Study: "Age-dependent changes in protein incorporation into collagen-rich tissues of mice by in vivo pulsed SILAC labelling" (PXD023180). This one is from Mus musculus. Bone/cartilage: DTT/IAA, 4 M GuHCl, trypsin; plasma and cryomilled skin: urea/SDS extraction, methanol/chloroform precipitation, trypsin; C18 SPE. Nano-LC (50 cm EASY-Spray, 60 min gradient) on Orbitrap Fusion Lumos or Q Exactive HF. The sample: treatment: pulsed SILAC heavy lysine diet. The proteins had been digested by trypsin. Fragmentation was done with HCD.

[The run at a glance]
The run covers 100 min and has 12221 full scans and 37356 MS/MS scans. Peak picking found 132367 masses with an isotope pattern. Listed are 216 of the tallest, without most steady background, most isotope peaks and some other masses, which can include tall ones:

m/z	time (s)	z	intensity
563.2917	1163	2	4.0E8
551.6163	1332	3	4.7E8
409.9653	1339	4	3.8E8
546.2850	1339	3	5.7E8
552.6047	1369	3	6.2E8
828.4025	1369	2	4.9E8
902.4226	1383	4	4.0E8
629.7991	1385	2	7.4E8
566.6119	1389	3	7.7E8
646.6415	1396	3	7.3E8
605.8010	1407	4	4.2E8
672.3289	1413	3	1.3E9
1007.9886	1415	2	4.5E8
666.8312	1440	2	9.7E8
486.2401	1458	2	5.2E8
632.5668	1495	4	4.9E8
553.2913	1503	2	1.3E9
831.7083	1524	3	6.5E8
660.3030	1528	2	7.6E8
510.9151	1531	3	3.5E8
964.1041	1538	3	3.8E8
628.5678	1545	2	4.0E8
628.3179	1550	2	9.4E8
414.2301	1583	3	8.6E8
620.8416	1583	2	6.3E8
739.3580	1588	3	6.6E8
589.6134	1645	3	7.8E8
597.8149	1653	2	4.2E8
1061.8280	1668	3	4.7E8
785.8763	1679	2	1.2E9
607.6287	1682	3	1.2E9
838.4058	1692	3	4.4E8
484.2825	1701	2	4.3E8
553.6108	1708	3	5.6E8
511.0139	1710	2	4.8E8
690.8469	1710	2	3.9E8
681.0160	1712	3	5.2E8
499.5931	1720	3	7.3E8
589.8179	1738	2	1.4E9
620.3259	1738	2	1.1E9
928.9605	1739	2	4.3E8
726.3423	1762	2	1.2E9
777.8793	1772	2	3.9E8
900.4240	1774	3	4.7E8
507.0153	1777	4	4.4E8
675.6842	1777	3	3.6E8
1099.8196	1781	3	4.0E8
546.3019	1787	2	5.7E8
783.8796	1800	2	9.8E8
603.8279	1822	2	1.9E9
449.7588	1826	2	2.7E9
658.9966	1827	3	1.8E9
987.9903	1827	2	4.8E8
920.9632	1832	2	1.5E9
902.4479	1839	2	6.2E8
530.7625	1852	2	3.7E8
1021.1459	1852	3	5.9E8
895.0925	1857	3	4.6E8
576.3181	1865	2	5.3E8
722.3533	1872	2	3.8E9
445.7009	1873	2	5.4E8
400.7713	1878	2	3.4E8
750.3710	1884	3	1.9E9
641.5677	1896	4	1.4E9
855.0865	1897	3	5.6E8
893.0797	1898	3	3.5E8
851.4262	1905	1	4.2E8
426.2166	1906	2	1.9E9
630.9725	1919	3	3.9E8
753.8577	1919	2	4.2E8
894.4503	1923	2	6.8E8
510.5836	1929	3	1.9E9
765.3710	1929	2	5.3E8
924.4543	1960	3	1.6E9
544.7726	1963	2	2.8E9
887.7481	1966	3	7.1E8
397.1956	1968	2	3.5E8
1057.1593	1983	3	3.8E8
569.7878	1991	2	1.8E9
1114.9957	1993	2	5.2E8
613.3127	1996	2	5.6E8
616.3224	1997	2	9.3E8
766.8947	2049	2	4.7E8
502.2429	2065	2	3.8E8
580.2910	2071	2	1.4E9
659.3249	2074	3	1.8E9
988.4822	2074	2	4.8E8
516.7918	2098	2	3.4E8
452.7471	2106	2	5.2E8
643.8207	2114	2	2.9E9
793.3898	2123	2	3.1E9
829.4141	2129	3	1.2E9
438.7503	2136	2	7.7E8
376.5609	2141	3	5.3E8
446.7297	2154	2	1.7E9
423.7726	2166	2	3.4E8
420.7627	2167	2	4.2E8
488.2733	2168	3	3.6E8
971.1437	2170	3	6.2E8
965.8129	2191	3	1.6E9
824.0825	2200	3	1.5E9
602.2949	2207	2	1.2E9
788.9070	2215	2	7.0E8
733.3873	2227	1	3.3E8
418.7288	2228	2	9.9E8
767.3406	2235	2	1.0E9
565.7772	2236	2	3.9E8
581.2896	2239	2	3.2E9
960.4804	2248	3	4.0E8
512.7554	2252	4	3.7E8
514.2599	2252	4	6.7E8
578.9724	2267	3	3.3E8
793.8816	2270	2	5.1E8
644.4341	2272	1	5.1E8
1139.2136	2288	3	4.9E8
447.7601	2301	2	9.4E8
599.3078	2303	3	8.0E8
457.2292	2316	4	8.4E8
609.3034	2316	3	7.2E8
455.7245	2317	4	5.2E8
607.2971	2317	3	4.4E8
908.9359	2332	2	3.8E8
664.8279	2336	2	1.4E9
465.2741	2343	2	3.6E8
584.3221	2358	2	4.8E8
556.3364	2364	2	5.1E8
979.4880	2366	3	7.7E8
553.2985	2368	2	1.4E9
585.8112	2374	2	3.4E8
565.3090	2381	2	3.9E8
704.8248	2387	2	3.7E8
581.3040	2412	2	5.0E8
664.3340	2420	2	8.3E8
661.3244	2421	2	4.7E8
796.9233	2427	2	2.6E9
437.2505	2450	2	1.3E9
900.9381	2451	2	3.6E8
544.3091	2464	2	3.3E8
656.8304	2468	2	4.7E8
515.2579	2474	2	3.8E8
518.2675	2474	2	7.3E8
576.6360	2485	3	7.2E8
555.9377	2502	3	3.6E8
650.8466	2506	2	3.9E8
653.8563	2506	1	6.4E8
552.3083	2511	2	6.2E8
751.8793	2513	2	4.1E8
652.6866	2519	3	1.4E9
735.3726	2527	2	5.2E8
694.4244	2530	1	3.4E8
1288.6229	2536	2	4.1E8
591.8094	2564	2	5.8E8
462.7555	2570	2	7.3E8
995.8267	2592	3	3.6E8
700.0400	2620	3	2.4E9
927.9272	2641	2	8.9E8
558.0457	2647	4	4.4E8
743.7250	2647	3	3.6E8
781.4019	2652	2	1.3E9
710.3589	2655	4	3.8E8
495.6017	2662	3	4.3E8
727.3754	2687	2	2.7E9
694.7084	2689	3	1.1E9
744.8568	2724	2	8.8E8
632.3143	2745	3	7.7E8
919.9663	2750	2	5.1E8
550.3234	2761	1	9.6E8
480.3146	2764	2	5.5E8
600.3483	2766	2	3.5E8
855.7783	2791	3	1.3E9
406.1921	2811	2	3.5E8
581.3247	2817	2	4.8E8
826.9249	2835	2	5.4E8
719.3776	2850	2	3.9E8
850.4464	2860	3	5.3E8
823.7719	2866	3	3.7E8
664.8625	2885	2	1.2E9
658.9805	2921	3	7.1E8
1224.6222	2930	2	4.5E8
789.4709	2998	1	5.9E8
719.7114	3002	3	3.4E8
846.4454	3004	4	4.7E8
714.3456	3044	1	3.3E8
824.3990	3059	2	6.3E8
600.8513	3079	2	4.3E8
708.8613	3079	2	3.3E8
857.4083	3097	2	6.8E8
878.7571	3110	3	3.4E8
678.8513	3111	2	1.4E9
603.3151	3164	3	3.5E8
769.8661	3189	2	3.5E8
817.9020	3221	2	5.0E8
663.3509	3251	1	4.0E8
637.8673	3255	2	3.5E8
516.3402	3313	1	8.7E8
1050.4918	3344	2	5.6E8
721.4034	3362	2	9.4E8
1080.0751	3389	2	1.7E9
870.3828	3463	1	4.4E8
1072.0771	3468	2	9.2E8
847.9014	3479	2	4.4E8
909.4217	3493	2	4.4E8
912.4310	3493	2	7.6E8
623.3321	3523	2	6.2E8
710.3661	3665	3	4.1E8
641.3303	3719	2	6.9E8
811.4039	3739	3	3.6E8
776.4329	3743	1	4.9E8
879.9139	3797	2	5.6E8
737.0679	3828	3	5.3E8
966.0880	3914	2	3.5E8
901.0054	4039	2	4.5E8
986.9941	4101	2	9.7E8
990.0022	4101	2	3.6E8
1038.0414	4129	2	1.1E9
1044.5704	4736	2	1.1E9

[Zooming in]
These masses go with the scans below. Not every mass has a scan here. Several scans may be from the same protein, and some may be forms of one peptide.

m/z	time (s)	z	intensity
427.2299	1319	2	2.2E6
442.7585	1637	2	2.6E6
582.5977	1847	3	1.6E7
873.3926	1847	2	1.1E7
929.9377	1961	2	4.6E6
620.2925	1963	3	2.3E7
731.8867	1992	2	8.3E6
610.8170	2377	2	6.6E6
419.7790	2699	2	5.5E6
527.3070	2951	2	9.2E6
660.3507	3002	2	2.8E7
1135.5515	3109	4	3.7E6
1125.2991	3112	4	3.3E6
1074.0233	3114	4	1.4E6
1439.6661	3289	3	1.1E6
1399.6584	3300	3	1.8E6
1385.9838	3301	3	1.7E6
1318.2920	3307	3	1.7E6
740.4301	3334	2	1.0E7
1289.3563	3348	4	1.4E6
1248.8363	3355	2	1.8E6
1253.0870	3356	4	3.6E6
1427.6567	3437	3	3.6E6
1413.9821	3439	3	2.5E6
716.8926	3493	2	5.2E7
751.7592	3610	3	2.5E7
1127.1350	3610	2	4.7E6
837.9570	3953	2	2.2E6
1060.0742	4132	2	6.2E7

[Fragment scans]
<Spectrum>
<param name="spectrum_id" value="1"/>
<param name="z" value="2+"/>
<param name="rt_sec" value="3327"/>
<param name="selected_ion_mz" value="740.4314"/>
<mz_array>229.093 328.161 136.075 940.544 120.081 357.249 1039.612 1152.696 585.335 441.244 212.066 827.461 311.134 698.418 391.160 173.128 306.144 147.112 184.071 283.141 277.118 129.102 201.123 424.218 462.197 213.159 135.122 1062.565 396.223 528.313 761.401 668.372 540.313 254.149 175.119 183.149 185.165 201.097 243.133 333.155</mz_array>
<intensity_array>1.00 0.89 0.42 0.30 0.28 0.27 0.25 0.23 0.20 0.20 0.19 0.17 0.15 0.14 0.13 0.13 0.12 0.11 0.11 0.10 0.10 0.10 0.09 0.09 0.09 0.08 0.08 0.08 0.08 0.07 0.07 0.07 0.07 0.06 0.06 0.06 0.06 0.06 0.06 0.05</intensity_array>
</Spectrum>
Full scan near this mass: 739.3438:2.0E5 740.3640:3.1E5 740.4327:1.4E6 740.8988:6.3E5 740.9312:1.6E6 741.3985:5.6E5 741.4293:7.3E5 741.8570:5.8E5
Assignments:
129.10	y1-H2O
147.11	y1
185.17	int(VL-CO)
201.10	a2
212.07	b2-NH3
213.16	int(VL)
229.09	b2
243.13	int(IE)
311.13	b3-NH3
328.16	b3
357.25	y3
424.22	b4-NH3
441.24	b4
528.31	y5
540.31	b5
585.34	y6
698.42	y7
827.46	y8
940.54	y9
1039.61	y10
1152.70	y11
Interpretation: NNVLVIELGGNPLK
Certainty: 0.99
Other candidates: none

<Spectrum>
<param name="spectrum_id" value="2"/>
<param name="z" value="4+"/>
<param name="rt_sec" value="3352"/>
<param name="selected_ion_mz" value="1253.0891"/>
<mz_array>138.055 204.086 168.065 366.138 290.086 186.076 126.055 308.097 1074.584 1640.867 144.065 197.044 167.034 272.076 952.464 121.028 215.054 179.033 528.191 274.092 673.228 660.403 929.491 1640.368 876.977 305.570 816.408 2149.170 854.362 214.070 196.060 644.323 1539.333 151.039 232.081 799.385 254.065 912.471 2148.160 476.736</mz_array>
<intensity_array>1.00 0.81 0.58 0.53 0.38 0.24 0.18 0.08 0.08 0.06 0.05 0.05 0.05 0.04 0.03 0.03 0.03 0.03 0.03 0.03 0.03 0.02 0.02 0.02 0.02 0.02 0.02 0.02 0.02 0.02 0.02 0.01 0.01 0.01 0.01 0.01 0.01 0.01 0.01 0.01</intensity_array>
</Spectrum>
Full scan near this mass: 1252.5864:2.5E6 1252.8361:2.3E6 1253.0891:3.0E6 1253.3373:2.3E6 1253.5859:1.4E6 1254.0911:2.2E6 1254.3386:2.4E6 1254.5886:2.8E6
Assignments: nothing assigned
Interpretation: unassigned

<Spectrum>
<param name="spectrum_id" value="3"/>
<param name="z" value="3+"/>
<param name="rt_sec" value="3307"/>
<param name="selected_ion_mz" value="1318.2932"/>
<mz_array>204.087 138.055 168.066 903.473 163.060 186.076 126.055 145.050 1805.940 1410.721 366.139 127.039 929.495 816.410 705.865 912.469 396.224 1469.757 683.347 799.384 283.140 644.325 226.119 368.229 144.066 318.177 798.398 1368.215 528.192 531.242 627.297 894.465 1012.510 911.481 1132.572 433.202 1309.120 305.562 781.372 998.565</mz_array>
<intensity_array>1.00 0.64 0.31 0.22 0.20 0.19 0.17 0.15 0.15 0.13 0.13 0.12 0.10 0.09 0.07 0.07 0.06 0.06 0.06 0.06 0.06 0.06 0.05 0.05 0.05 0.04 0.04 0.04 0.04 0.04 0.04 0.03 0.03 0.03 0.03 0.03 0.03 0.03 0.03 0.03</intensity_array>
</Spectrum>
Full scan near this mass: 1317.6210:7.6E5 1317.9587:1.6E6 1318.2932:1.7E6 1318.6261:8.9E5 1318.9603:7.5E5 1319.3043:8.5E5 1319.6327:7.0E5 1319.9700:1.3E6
Assignments: nothing assigned
Interpretation: unknown

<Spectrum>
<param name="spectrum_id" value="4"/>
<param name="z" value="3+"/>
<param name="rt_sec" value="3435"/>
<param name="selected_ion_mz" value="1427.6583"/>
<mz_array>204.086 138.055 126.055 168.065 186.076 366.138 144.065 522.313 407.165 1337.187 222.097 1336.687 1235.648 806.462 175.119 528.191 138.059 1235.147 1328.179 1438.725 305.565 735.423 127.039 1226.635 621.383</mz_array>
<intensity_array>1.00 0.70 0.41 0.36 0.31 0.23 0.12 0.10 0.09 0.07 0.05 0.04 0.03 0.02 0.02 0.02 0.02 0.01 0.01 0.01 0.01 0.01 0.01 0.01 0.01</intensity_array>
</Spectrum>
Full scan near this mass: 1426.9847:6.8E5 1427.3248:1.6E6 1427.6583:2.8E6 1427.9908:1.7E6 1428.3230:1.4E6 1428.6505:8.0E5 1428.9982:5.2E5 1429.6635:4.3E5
Assignments:
138.06	oxonium HexNAc fragment
144.07	oxonium HexNAc fragment
168.07	oxonium HexNAc-2H2O
175.12	y1
186.08	oxonium HexNAc-H2O
204.09	oxonium HexNAc
366.14	oxonium HexHexNAc
522.31	y4
528.19	oxonium Hex2HexNAc
621.38	y5
735.42	y6
806.46	y7
1235.15	Y0(2+)
1235.65	Y0(2+)+i
1336.69	Y1(2+)
1337.19	Y1(2+)+i
Interpretation: LGLSFNSITVMENGSLANVPHLR with an N-glycan of about 1810 Da, composition not settled, taking the precursor as the M+2 isotope peak
Certainty: 0.90
Other candidates: none

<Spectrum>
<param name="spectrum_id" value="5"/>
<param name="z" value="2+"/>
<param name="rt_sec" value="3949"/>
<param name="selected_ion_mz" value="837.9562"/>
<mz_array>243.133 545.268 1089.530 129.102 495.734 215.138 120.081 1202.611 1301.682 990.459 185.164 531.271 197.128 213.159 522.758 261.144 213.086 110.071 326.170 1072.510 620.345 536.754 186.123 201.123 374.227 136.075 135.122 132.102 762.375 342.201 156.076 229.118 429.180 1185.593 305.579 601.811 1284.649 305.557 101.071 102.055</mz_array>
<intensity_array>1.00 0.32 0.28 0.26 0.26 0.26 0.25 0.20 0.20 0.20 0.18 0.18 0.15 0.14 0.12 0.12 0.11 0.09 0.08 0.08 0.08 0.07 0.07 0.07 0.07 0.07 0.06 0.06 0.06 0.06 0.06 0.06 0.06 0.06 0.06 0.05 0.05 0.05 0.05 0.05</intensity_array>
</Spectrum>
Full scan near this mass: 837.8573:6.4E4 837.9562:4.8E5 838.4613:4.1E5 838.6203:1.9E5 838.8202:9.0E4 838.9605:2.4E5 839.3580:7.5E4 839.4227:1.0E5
Assignments:
102.06	Imm-E
120.08	Imm-F
132.10	y1
185.16	int(VL-CO)
213.16	int(VL)
243.13	y2-H2O
261.14	y2
342.20	int(VIE)
374.23	y3
495.73	b9(2+)
536.75	b10-NH3(2+)
545.27	b10(2+)
601.81	b11(2+)
762.38	b7
990.46	b9
1072.51	b10-NH3
1089.53	b10
1185.59	b11-NH3
1202.61	b11
1284.65	b12-NH3
1301.68	b12
Interpretation: KSDFNGLNNVLVIEL
Certainty: 0.99
Other candidates: none

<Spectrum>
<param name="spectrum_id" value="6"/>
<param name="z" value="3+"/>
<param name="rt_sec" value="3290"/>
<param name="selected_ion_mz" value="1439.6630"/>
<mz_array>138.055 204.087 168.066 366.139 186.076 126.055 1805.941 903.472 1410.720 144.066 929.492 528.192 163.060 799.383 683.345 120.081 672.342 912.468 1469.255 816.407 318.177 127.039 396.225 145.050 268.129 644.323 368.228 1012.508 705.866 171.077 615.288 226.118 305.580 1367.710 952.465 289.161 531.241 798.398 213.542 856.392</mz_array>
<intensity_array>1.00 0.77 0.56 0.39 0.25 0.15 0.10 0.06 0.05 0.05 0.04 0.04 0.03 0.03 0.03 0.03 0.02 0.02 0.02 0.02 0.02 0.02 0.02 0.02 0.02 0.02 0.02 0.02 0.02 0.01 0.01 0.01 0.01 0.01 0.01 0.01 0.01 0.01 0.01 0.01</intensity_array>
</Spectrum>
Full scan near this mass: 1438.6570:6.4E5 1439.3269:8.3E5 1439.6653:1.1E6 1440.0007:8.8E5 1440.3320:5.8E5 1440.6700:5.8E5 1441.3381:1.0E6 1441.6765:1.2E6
Assignments:
138.06	oxonium HexNAc fragment
144.07	oxonium HexNAc fragment
168.07	oxonium HexNAc-2H2O
186.08	oxonium HexNAc-H2O
204.09	oxonium HexNAc
226.12	int(PQ)
318.18	y3
366.14	oxonium HexHexNAc
396.23	int(IPQG)
528.19	oxonium Hex2HexNAc
531.24	b5
644.32	b6
683.35	y6
705.87	y13(2+)
798.40	b8-H2O
799.38	b8-NH3
816.41	b8
903.47	y17(2+)
912.47	b9-NH3
929.49	b9
1012.51	y9
1367.71	Y0(2+)
1410.72	y13
1469.26	Y1(2+)
1805.94	y17
Interpretation: ISDTN[Glycan:HexNAc3Hex6]ITAIPQGLPTSLTEVHLDGNK as its M+1 isotope
Certainty: 0.90
Other candidates: none

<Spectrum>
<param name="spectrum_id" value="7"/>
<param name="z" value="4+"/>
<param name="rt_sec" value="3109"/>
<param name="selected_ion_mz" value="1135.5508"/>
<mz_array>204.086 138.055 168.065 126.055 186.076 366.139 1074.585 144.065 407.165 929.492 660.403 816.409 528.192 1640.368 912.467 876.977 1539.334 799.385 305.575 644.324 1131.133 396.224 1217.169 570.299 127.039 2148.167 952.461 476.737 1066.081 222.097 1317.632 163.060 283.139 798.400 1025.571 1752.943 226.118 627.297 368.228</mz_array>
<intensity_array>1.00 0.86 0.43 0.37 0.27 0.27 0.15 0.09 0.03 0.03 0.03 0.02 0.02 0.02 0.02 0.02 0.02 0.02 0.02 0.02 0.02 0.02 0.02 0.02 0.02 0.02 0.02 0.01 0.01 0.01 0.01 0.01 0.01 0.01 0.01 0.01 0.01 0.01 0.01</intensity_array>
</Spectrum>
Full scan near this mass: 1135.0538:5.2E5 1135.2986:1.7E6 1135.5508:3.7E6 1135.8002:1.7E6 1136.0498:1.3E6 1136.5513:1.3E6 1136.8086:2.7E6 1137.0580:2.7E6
Assignments: nothing assigned
Interpretation: unassigned

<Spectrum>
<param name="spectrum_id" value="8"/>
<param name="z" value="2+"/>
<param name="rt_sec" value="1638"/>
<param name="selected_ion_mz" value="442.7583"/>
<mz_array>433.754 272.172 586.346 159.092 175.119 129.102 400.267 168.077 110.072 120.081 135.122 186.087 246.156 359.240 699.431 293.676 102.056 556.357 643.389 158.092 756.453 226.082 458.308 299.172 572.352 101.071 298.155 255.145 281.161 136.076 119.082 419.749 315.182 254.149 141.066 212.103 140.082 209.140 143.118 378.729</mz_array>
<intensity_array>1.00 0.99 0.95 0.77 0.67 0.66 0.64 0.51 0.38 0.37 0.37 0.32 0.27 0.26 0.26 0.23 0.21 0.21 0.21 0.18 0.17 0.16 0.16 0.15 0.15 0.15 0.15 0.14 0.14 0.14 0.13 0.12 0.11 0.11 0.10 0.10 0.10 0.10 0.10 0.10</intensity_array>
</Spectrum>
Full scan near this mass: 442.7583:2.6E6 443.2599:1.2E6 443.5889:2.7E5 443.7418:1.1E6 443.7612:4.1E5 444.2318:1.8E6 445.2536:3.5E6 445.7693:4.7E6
Assignments:
101.07	a1
158.09	a2
159.09	Imm-W
168.08	b2-H2O
175.12	y1
186.09	b2
255.15	y2-NH3
272.17	y2
281.16	b3-H2O
293.68	y4(2+)
299.17	b3
315.18	int(WK)
378.73	y6(2+)
400.27	y3
433.75	p-H2O(2+)
586.35	y4
699.43	y5
756.45	y6
Interpretation: QGIWKPR
Certainty: 0.99
Other candidates: none

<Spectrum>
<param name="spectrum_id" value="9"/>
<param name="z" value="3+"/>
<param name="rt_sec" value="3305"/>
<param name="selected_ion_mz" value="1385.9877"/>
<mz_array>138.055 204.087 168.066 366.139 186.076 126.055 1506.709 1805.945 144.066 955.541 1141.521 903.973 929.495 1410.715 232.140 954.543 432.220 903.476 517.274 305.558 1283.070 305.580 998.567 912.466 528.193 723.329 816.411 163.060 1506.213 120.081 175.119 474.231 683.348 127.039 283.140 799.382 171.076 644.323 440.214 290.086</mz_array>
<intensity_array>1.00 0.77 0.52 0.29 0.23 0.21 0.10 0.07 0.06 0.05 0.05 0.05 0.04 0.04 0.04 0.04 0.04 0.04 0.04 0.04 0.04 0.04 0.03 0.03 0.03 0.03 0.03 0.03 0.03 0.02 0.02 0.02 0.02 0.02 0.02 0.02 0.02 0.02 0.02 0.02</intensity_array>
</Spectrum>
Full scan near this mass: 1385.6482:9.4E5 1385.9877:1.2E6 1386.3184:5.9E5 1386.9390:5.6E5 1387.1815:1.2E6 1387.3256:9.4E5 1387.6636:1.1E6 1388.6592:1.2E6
Assignments: nothing assigned
Interpretation: no peptide assigned

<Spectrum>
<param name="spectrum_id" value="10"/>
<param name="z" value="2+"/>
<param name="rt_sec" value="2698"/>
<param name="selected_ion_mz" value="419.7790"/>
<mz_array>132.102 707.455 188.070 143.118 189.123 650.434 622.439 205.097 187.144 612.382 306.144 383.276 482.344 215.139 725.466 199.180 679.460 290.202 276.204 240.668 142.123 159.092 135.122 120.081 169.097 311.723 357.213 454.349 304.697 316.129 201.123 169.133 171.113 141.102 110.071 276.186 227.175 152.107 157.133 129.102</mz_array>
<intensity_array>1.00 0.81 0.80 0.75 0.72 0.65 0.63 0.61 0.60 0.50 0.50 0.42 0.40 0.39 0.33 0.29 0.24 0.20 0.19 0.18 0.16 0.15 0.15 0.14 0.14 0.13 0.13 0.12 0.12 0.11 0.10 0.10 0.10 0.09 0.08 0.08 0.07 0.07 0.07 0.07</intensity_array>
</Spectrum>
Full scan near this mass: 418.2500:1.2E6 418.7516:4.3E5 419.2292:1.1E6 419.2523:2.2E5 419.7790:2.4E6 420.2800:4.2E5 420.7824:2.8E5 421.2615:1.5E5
Assignments:
132.10	y1
141.10	int(PA-CO)
169.10	int(PA)
171.11	y2-H2O
189.12	y2
199.18	a2
227.18	b2
290.20	b5(2+)
357.21	y4
383.28	b3
454.35	a4
482.34	b4
612.38	y6
622.44	a6
650.43	b6
679.46	a7
707.46	b7
725.47	y7
Interpretation: LLRVPAGL
Certainty: 0.99
Other candidates: none

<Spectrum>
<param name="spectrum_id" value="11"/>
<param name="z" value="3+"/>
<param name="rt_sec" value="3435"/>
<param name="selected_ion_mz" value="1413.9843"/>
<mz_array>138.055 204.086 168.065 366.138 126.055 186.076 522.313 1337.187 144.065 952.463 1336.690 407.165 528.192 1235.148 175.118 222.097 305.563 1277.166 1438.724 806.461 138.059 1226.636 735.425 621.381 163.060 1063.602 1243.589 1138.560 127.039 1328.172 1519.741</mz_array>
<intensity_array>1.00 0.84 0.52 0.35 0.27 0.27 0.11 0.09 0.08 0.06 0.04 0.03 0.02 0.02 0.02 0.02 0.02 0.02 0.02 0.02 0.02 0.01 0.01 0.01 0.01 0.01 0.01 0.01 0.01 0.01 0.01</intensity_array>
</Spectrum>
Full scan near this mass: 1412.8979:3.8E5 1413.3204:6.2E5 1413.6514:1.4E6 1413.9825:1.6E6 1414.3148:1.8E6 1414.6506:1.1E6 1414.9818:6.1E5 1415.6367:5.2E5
Assignments:
138.06	oxonium HexNAc fragment
144.07	oxonium HexNAc fragment
168.07	oxonium HexNAc-2H2O
175.12	y1
186.08	oxonium HexNAc-H2O
204.09	oxonium HexNAc
366.14	oxonium HexHexNAc
522.31	y4
528.19	oxonium Hex2HexNAc
621.38	y5
735.43	y6
806.46	y7
1063.60	y10
1235.15	Y0(2+)
1336.69	Y1(2+)
1337.19	Y1(2+)+i
Interpretation: LGLSFNSITVMENGSLANVPHLR plus an N-glycan near 1769 Da; its composition is open, taking the precursor as the M+2 isotope peak
Certainty: 0.90
Other candidates: none

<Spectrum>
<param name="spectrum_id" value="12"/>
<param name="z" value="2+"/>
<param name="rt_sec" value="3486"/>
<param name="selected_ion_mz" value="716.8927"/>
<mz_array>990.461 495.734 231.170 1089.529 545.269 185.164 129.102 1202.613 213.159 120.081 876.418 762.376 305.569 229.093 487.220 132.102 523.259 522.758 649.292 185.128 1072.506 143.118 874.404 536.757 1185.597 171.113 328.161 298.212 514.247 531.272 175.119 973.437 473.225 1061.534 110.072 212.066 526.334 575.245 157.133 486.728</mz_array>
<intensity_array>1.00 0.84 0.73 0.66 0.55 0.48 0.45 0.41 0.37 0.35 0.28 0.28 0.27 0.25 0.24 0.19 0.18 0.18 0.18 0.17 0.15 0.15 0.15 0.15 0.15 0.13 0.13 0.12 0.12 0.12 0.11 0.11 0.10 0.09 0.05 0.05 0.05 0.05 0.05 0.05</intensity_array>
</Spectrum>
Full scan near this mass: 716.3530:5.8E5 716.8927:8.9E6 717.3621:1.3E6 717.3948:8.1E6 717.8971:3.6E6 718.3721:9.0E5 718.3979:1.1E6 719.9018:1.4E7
Against scan 5, the neutral mass is about 242.13 Da lighter. Shared peaks include that scan's b7, b9, b9(2+), b10, b10(2+), b11 and y1.
Assignments:
120.08	Imm-F
132.10	y1
143.12	int(GL-CO)
171.11	int(GL)
213.16	y2-H2O
229.09	int(NN)
231.17	y2
328.16	int(NNV)
486.73	b9-H2O(2+)
487.22	b9-NH3(2+)
495.73	b9(2+)
536.76	b10-NH3(2+)
545.27	b10(2+)
575.25	b5-NH3
649.29	b6
762.38	b7
876.42	b8
973.44	b9-NH3
990.46	b9
1061.53	a10
1072.51	b10-NH3
1089.53	b10
1185.60	b11-NH3
1202.61	b11
Interpretation: KSDFNGLNNVLVI
Certainty: 0.99
Other candidates: none

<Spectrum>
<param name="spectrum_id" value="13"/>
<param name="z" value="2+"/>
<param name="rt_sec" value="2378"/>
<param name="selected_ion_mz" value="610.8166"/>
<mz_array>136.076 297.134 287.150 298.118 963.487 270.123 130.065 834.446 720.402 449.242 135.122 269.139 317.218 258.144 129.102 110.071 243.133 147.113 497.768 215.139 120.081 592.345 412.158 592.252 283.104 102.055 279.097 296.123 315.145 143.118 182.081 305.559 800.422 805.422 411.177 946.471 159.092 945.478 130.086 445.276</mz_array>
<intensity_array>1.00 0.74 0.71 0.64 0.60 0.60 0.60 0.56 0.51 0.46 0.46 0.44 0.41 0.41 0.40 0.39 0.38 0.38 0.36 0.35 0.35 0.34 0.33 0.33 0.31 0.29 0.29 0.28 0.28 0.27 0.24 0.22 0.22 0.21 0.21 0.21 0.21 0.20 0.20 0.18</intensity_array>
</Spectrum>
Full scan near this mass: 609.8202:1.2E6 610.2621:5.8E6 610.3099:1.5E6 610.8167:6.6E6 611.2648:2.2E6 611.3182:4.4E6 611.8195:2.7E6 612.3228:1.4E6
Assignments:
102.06	Imm-E
120.08	Imm-F
129.10	y1-H2O
130.09	y1-NH3
147.11	y1
258.14	b3
317.22	y3
445.28	y4
592.35	y5
720.40	y7
834.45	y8
945.48	y9-H2O
963.49	y9
Interpretation: SGIENGAFQGLK
Certainty: 0.99
Other candidates: none

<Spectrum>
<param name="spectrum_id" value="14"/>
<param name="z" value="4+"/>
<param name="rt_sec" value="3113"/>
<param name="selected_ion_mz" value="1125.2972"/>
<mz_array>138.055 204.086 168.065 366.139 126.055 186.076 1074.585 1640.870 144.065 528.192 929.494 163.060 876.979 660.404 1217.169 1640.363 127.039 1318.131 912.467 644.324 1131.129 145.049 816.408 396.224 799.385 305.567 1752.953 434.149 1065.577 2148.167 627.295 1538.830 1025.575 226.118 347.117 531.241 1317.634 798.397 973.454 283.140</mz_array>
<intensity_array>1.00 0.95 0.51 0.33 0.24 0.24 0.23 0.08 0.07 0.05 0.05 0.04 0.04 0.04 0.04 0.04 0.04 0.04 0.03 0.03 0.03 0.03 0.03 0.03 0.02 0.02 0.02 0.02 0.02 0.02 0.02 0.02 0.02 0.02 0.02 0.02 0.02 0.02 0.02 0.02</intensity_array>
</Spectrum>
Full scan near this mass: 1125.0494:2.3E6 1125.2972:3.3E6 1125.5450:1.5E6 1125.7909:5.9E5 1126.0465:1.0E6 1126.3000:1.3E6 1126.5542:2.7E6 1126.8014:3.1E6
Assignments:
138.06	oxonium HexNAc fragment
144.07	oxonium HexNAc fragment
168.07	oxonium HexNAc-2H2O
186.08	oxonium HexNAc-H2O
204.09	oxonium HexNAc
226.12	int(PQ)
283.14	int(PQG)
366.14	oxonium HexHexNAc
396.22	int(IPQG)
528.19	oxonium Hex2HexNAc
531.24	b5
627.30	b6-NH3
644.32	b6
660.40	y6
798.40	b8-H2O
799.39	b8-NH3
816.41	b8
876.98	y16(2+)
912.47	b9-NH3
929.49	b9
1025.58	y9
1065.58	y20-H2O(2+)
1074.59	y20(2+)
1131.13	y21(2+)
1217.17	y23(2+)
1538.83	Y0(2+)
1640.36	Y1(2+)
1640.87	Y1(2+)+i
1752.95	y16
2148.17	y20
Interpretation: ISDTN[Glycan:HexNAc3Hex5]ITAIPQGLPTSLTEVHLDGNKITK as its M+2 isotope
Certainty: 0.90
Other candidates: none

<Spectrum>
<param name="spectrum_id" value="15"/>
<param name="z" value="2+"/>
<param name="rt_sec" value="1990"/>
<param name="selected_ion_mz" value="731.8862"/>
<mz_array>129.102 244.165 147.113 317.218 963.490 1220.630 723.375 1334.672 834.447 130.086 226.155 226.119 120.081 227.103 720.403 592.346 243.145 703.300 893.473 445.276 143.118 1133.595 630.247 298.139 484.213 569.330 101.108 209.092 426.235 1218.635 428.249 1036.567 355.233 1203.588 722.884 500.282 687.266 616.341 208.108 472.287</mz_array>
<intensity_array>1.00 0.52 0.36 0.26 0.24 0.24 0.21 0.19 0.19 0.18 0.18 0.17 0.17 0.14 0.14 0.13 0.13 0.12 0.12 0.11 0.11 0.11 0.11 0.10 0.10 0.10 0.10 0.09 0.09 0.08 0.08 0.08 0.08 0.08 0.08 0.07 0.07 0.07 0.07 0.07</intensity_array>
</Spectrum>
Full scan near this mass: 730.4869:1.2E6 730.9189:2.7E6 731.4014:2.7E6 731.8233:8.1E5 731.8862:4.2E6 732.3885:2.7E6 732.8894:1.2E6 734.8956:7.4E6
Against scan 13, this peptide measures about 242.14 Da heavier. Recurring here: scan 13's y1, y3, y4, y5, y7, y8 and y9. Moved by the same mass: scan 13's b3 to 500.28 (b5 here).
Assignments:
101.11	a1
120.08	Imm-F
129.10	y1-H2O
130.09	y1-NH3
147.11	y1
226.12	b2-NH3
243.15	b2
317.22	y3
428.25	y4-NH3
445.28	y4
472.29	a5
500.28	b5
592.35	y5
720.40	y7
722.88	p-H2O(2+)
723.38	p-NH3(2+)
834.45	y8
963.49	y9
1133.60	y11
1220.63	y12
1334.67	y13
Interpretation: KNSGIENGAFQGLK
Certainty: 0.99
Other candidates: none

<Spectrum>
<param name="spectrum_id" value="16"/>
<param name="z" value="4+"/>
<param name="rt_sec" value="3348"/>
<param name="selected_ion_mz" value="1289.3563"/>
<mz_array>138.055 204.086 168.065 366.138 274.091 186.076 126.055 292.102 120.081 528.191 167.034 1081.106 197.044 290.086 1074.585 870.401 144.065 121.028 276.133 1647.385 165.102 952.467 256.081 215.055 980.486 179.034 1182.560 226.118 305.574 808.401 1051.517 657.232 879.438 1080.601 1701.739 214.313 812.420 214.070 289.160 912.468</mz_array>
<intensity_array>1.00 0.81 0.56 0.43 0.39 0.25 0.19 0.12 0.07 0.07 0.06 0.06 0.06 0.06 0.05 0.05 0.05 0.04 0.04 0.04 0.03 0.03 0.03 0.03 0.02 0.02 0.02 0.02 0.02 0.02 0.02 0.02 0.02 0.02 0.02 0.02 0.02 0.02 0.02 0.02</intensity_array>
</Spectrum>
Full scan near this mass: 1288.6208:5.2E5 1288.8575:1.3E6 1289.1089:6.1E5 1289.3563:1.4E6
Assignments: nothing assigned
Interpretation: unidentified

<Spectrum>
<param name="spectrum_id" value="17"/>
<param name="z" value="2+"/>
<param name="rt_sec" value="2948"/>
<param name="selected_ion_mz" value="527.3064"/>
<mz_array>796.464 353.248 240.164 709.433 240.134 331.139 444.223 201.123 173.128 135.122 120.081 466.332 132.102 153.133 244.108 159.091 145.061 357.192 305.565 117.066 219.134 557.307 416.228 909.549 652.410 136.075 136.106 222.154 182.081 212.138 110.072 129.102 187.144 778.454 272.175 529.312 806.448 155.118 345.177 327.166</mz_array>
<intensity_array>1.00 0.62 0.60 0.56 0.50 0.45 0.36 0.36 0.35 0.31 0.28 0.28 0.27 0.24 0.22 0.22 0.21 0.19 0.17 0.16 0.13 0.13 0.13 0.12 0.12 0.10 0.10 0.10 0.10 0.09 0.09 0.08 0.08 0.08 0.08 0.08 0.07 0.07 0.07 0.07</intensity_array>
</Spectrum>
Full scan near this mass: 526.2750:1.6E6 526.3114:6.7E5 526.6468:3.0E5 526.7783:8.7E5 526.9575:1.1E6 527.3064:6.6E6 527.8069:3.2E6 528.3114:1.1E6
Assignments:
117.07	a2
135.12	y1-H2O
136.11	y1-NH3
145.06	b2
153.13	y1
159.09	Imm-W
173.13	int(SL-CO)
201.12	int(SL)
222.15	y2-H2O
240.13	b3-H2O
240.16	y2
244.11	int(GW)
327.17	b4-H2O
331.14	int(SGW)
345.18	b4
353.25	y3
357.19	int(GWI)
444.22	int(LSGW)
466.33	y4
652.41	y5
709.43	y6
778.45	y7-H2O
796.46	y7
909.55	y8
Interpretation: GSLSGWILSK[Label:13C(6)]
Certainty: 0.99
Other candidates: none

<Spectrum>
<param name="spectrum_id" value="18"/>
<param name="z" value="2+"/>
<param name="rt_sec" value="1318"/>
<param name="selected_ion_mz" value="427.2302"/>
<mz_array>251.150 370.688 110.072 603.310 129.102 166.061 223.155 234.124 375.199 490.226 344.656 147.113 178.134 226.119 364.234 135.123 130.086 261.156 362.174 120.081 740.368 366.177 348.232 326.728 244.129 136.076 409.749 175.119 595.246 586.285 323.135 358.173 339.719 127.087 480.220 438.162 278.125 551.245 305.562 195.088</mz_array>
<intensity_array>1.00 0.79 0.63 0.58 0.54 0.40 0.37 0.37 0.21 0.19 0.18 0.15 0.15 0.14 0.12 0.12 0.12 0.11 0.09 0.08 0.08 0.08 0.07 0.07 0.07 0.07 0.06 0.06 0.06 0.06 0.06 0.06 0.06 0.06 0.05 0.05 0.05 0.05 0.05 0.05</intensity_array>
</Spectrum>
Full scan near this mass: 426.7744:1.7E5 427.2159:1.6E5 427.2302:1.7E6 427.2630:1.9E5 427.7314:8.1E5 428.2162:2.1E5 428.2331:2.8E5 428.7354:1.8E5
Assignments:
110.07	Imm-H
129.10	y1-H2O
130.09	y1-NH3
147.11	y1
223.16	a2
244.13	y2-NH3
251.15	b2
261.16	y2
358.17	y3-NH3
362.17	y6-NH3(2+)
364.23	b3
366.18	int(HLD)
370.69	y6(2+)
375.20	y3
480.22	int(HLDN)
490.23	y4
586.29	y5-NH3
603.31	y5
740.37	y6
Interpretation: LHLDNNK
Certainty: 0.99
Other candidates: none

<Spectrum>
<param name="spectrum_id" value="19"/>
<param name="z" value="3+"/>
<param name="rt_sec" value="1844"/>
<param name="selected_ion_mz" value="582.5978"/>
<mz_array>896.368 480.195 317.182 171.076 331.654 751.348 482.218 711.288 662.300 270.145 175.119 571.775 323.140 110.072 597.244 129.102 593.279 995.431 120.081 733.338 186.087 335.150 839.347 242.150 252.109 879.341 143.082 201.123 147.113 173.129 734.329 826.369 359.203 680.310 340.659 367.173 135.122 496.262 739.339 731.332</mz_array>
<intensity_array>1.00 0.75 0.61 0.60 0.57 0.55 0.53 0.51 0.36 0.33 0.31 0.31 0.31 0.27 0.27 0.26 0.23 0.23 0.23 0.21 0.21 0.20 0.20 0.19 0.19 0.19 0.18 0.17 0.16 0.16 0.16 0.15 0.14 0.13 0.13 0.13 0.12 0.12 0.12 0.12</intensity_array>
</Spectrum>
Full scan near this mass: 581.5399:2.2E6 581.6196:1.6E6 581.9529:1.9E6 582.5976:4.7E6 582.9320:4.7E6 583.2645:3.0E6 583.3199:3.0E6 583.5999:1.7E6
Assignments:
110.07	Imm-H
120.08	Imm-F
173.13	int(IS-CO)
175.12	y1
186.09	int(GQ)
201.12	int(IS)
252.11	b2
331.65	b6-H2O(2+)
335.15	y2
340.66	b6(2+)
367.17	b7-H2O(2+)
480.20	b4
482.22	y3
593.28	b5
597.24	y4
662.30	b6-H2O
680.31	b6
711.29	y5
733.34	b7-H2O
751.35	b7
839.35	y6
879.34	y7-NH3
896.37	y7
995.43	y8
Interpretation: HNNNISAVGQNDFC[Carbamidomethyl]R
Certainty: 0.99
Other candidates: none

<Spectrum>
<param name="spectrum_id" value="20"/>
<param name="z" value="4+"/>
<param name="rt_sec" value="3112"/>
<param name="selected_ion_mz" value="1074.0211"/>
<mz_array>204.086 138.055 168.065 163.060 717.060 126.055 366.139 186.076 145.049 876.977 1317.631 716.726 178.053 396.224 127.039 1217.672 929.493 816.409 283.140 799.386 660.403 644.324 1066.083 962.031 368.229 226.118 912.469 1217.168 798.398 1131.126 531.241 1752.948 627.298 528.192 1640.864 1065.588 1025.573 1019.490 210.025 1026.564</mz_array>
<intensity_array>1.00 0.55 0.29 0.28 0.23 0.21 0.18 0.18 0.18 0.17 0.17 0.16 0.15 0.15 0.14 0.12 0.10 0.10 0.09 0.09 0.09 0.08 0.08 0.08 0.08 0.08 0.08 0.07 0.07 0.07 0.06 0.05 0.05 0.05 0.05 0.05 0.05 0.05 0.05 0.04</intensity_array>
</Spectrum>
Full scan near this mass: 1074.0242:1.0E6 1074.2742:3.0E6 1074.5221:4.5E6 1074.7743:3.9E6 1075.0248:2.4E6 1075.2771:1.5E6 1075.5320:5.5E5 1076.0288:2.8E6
Assignments: nothing assigned
Interpretation: none found

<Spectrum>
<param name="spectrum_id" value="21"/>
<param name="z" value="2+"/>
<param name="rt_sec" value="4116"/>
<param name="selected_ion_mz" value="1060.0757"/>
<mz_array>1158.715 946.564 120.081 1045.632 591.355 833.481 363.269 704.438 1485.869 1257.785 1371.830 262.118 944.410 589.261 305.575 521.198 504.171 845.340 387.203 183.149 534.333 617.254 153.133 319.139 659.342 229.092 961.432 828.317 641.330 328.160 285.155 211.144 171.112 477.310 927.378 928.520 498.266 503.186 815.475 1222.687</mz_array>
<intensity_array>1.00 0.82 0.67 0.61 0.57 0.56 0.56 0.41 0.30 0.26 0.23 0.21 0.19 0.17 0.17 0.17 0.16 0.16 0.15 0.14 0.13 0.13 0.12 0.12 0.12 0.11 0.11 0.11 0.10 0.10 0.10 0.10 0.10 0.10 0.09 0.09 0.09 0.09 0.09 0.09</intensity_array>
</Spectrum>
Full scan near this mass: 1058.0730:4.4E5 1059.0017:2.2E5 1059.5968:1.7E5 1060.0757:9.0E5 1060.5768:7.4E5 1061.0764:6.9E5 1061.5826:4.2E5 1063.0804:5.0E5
Assignments:
120.08	Imm-F
153.13	y1
171.11	int(GL)
183.15	int(PL-CO)
211.14	int(PL)
229.09	int(NN)
262.12	int(FN)
285.16	int(NGL)
319.14	int(FNG)
328.16	int(NNV)
363.27	y3
477.31	y4
503.19	b5-H2O
504.17	b5-NH3
521.20	b5
534.33	y5
591.36	y6
617.25	b6-NH3
704.44	y7
815.48	y8-H2O
833.48	y8
845.34	b8-NH3
944.41	b9-NH3
946.56	y9
961.43	b9
1045.63	y10
1158.72	y11
1257.79	y12
1371.83	y13
1485.87	y14
Interpretation: SDFNGLNNVLVIELGGNPLK[Label:13C(6)]
Certainty: 0.99
Other candidates: none

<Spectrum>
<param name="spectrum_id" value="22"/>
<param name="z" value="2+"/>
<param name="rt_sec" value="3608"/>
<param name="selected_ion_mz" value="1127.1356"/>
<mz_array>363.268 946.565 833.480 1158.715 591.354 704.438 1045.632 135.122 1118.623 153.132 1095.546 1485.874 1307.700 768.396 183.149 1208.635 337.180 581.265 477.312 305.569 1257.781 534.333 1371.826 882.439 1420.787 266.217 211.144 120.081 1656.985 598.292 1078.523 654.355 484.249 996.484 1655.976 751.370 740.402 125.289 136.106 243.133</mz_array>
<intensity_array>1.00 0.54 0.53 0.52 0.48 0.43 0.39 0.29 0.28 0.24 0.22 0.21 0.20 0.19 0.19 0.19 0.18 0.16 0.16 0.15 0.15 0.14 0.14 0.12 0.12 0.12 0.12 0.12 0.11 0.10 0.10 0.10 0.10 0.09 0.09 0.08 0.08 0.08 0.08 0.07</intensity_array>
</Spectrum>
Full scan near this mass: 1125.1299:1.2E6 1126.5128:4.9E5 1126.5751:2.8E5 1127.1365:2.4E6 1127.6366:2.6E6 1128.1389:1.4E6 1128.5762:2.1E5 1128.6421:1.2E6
Relative to scan 21, this peptide measures about 134.12 Da heavier. Shared peaks include that scan's y7, y8, y9, y10, y11, y12, y13 and y14. Moved by the same mass: scan 21's b9 to 1095.55 (b10 here).
Assignments:
120.08	Imm-F
135.12	y1-H2O
136.11	y1-NH3
153.13	y1
183.15	int(PL-CO)
211.14	int(PL)
243.13	int(IE)
266.22	y2
337.18	b3
363.27	y3
477.31	y4
484.25	b4
534.33	y5
581.27	b5-NH3
591.35	y6
598.29	b5
654.36	b12(2+)
704.44	y7
740.40	a7
751.37	b7-NH3
768.40	b7
833.48	y8
882.44	b8
946.57	y9
996.48	b9
1045.63	y10
1078.52	b10-NH3
1095.55	b10
1118.62	p-NH3(2+)
1158.72	y11
1208.64	b11
1257.78	y12
1307.70	b12
1371.83	y13
1420.79	b13
1485.87	y14
1655.98	y16
1656.99	y16+i
Interpretation: K[Label:13C(6)]SDFNGLNNVLVIELGGNPLK[Label:13C(6)]
Certainty: 0.99
Other candidates: none

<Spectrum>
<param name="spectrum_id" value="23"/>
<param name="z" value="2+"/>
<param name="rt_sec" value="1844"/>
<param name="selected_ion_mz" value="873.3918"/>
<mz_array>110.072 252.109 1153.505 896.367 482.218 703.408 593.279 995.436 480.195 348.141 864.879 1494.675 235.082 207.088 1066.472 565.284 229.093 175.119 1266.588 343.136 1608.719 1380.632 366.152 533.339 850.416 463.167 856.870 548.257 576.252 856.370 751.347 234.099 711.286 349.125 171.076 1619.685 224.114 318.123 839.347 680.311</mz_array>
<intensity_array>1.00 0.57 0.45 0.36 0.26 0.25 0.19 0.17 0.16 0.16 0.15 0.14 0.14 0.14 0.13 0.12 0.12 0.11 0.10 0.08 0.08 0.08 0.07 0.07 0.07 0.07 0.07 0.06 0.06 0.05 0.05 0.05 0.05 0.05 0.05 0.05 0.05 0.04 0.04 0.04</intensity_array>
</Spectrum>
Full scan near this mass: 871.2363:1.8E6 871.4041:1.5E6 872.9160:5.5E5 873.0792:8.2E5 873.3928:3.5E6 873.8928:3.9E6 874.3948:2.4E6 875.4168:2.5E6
Same neutral mass as scan 19, at another charge and at about the same time. Shared peaks include that scan's b6, b7, y1, y3, y5, y6, y7 and y8.
Assignments:
110.07	Imm-H
175.12	y1
224.11	a2
229.09	int(NN)
234.10	b2-H2O
235.08	b2-NH3
252.11	b2
318.12	y2-NH3
343.14	int(NNN)
348.14	b3-H2O
349.13	b3-NH3
366.15	b3
463.17	b4-NH3
480.20	b4
482.22	y3
565.28	a5
576.25	b5-NH3
593.28	b5
680.31	b6
711.29	y5
751.35	b7
839.35	y6
850.42	b8
864.88	p-NH3(2+)
896.37	y7
995.44	y8
1066.47	y9
1153.51	y10
1266.59	y11
1380.63	y12
1494.68	y13
1608.72	y14
Interpretation: HNNNISAVGQNDFC[Carbamidomethyl]R
Certainty: 0.99
Other candidates: none

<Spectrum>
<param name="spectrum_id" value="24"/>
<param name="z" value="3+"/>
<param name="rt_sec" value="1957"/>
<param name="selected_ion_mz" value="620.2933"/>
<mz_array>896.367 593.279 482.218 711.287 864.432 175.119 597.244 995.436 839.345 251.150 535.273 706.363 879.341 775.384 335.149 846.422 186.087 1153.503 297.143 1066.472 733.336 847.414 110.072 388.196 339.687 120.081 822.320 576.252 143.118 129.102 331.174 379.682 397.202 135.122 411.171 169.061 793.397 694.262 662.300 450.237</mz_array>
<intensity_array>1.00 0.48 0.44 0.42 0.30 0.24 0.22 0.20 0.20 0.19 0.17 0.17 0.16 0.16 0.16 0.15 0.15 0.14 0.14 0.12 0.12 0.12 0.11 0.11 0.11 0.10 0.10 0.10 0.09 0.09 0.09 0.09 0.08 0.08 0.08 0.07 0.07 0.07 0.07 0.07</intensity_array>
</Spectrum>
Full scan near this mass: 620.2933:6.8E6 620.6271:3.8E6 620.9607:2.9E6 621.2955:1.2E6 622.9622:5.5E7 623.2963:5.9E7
Compared with scan 19, the neutral mass is about 113.09 Da heavier. The peaks in common include scan 19's y1, y2, y3, y4, y5, y6, y7 and y8. Shifted by that mass, divided by the ion's charge: scan 19's b4 to 593.28 (b5 here), b5 to 706.36 (b6 here), b6 to 793.40 (b7 here), b6(2+) to 397.20 (b7(2+) here), b7 to 864.43 (b8 here).
Assignments:
110.07	Imm-H
120.08	Imm-F
175.12	y1
186.09	int(GQ)
251.15	b2
297.14	b5(2+)
335.15	y2
388.20	b7-H2O(2+)
397.20	b7(2+)
411.17	y6-H2O(2+)
482.22	y3
576.25	b5-NH3
593.28	b5
597.24	y4
694.26	y5-NH3
706.36	b6
711.29	y5
775.38	b7-H2O
793.40	b7
822.32	y6-NH3
839.35	y6
846.42	b8-H2O
864.43	b8
879.34	y7-NH3
896.37	y7
995.44	y8
1066.47	y9
1153.50	y10
Interpretation: LHNNNISAVGQNDFC[Carbamidomethyl]R
Certainty: 0.99
Other candidates: none

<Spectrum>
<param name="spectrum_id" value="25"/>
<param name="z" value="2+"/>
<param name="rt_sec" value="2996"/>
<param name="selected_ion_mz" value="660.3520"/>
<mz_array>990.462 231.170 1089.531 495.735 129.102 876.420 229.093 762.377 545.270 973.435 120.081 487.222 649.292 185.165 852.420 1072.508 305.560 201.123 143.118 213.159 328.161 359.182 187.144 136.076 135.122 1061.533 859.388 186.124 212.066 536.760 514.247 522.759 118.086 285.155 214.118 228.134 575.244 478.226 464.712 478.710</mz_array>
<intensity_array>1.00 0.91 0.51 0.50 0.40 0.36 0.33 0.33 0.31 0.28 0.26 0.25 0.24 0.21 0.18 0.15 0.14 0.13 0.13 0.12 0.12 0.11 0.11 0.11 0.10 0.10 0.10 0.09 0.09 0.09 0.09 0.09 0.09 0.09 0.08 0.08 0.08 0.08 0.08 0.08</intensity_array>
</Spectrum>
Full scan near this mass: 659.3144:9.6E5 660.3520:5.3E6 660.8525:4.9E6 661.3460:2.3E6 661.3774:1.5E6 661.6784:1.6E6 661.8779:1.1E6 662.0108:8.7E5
Against scan 12, this peptide measures about 113.08 Da lighter. Shared peaks include scan 12's b6, b7, b8, b9, b9(2+), b10 and b10(2+). Moved by the same mass: that scan's y2 to 118.09 (y1 here).
Assignments:
118.09	y1
120.08	Imm-F
186.12	int(NV-CO)
213.16	y2-H2O
214.12	int(NV)
228.13	int(LN)
229.09	int(NN)
231.17	y2
285.16	int(NGL)
328.16	int(NNV)
478.23	b4
487.22	b9-NH3(2+)
495.74	b9(2+)
536.76	b10-NH3(2+)
545.27	b10(2+)
575.24	b5-NH3
649.29	b6
762.38	b7
859.39	b8-NH3
876.42	b8
973.44	b9-NH3
990.46	b9
1061.53	a10
1072.51	b10-NH3
1089.53	b10
Interpretation: KSDFNGLNNVLV
Certainty: 0.99
Other candidates: none

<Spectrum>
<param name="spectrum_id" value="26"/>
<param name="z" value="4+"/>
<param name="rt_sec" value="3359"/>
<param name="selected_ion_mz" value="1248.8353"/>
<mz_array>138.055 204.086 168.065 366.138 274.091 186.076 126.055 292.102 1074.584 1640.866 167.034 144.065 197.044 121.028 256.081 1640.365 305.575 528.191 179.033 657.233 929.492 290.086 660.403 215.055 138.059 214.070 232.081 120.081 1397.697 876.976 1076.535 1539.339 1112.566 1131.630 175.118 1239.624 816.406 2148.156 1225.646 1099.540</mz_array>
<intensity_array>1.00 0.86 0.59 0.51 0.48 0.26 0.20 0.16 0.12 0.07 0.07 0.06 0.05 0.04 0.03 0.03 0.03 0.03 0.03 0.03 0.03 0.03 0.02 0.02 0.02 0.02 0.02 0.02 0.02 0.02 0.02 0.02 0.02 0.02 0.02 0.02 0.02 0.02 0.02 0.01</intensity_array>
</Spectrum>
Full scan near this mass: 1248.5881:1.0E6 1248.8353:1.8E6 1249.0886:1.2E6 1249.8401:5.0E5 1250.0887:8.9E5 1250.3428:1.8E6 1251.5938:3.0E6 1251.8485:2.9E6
Assignments: nothing assigned
Interpretation: unassigned

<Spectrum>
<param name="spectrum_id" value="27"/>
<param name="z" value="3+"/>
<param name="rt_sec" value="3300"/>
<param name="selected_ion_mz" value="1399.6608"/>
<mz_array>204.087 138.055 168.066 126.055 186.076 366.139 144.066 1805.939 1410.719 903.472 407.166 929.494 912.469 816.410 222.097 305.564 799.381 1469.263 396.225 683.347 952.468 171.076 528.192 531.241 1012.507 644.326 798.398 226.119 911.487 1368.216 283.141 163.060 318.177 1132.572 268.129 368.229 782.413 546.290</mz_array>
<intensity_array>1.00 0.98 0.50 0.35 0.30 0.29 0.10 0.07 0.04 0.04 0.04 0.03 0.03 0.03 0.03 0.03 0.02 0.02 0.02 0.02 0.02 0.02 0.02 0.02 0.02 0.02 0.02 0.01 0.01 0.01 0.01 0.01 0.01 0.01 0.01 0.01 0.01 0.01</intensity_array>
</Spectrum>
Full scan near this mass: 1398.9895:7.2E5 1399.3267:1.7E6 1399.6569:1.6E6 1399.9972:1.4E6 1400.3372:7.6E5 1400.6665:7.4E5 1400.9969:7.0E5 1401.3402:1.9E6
Assignments: nothing assigned
Interpretation: unassigned

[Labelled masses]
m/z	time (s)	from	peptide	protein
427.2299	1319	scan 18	LHLDNNK	Dcn (or a close relative)
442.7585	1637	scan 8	QGIWKPR	Canx
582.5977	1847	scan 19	HNNNISAVGQNDFC[Carbamidomethyl]R	Dcn
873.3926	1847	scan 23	HNNNISAVGQNDFC[Carbamidomethyl]R	Dcn
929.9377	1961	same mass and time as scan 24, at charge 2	LHNNNISAVGQNDFC[Carbamidomethyl]R	Dcn
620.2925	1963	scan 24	LHNNNISAVGQNDFC[Carbamidomethyl]R	Dcn
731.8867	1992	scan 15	KNSGIENGAFQGLK	Dcn
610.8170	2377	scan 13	SGIENGAFQGLK	Dcn
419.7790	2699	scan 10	LLRVPAGL	Dcn
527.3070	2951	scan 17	GSLSGWILSK[Label:13C(6)]	Canx
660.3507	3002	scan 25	KSDFNGLNNVLV	Dcn
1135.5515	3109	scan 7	unknown	-
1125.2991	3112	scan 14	ISDTN[Glycan:HexNAc3Hex5]ITAIPQGLPTSLTEVHLDGNKITK as its M+2 isotope	Dcn
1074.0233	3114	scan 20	unknown	-
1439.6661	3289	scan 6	ISDTN[Glycan:HexNAc3Hex6]ITAIPQGLPTSLTEVHLDGNK as its M+1 isotope	Dcn
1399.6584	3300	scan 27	unknown	-
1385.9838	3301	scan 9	unknown	-
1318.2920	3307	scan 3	unknown	-
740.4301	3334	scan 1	NNVLVIELGGNPLK	Dcn
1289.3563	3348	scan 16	unknown	-
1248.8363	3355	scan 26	unknown	-
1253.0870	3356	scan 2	unknown	-
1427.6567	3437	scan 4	LGLSFNSITVMENGSLANVPHLR with an N-glycan of about 1810 Da, composition not settled, taking the precursor as the M+2 isotope peak	Dcn
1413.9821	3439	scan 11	LGLSFNSITVMENGSLANVPHLR carrying about 1769 Da of N-glycan of unsettled composition, taking the precursor as the M+2 isotope peak	Dcn
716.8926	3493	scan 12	KSDFNGLNNVLVI	Dcn
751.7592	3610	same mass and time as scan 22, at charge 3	K[Label:13C(6)]SDFNGLNNVLVIELGGNPLK[Label:13C(6)]	Dcn
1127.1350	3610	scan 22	K[Label:13C(6)]SDFNGLNNVLVIELGGNPLK[Label:13C(6)]	Dcn
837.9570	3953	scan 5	KSDFNGLNNVLVIEL	Dcn
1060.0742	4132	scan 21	SDFNGLNNVLVIELGGNPLK[Label:13C(6)]	Dcn

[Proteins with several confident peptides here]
- Scans 1, 4, 5, 6, 10, 11, 12, 13, 14, 15, 18, 19, 21, 22, 23, 24 and 25: 15 peptides of Decorin (Dcn, P28654). These scans cover residues 162-195, 202-230, 245-267, 269-283 and 294-309 of its 354 residues. 1 of the peptides could also come from a close relative.
- Scans 8 and 17: 2 peptides of Calnexin (Canx, P35564). These scans cover residues 79-88 and 395-401 of its 591 residues.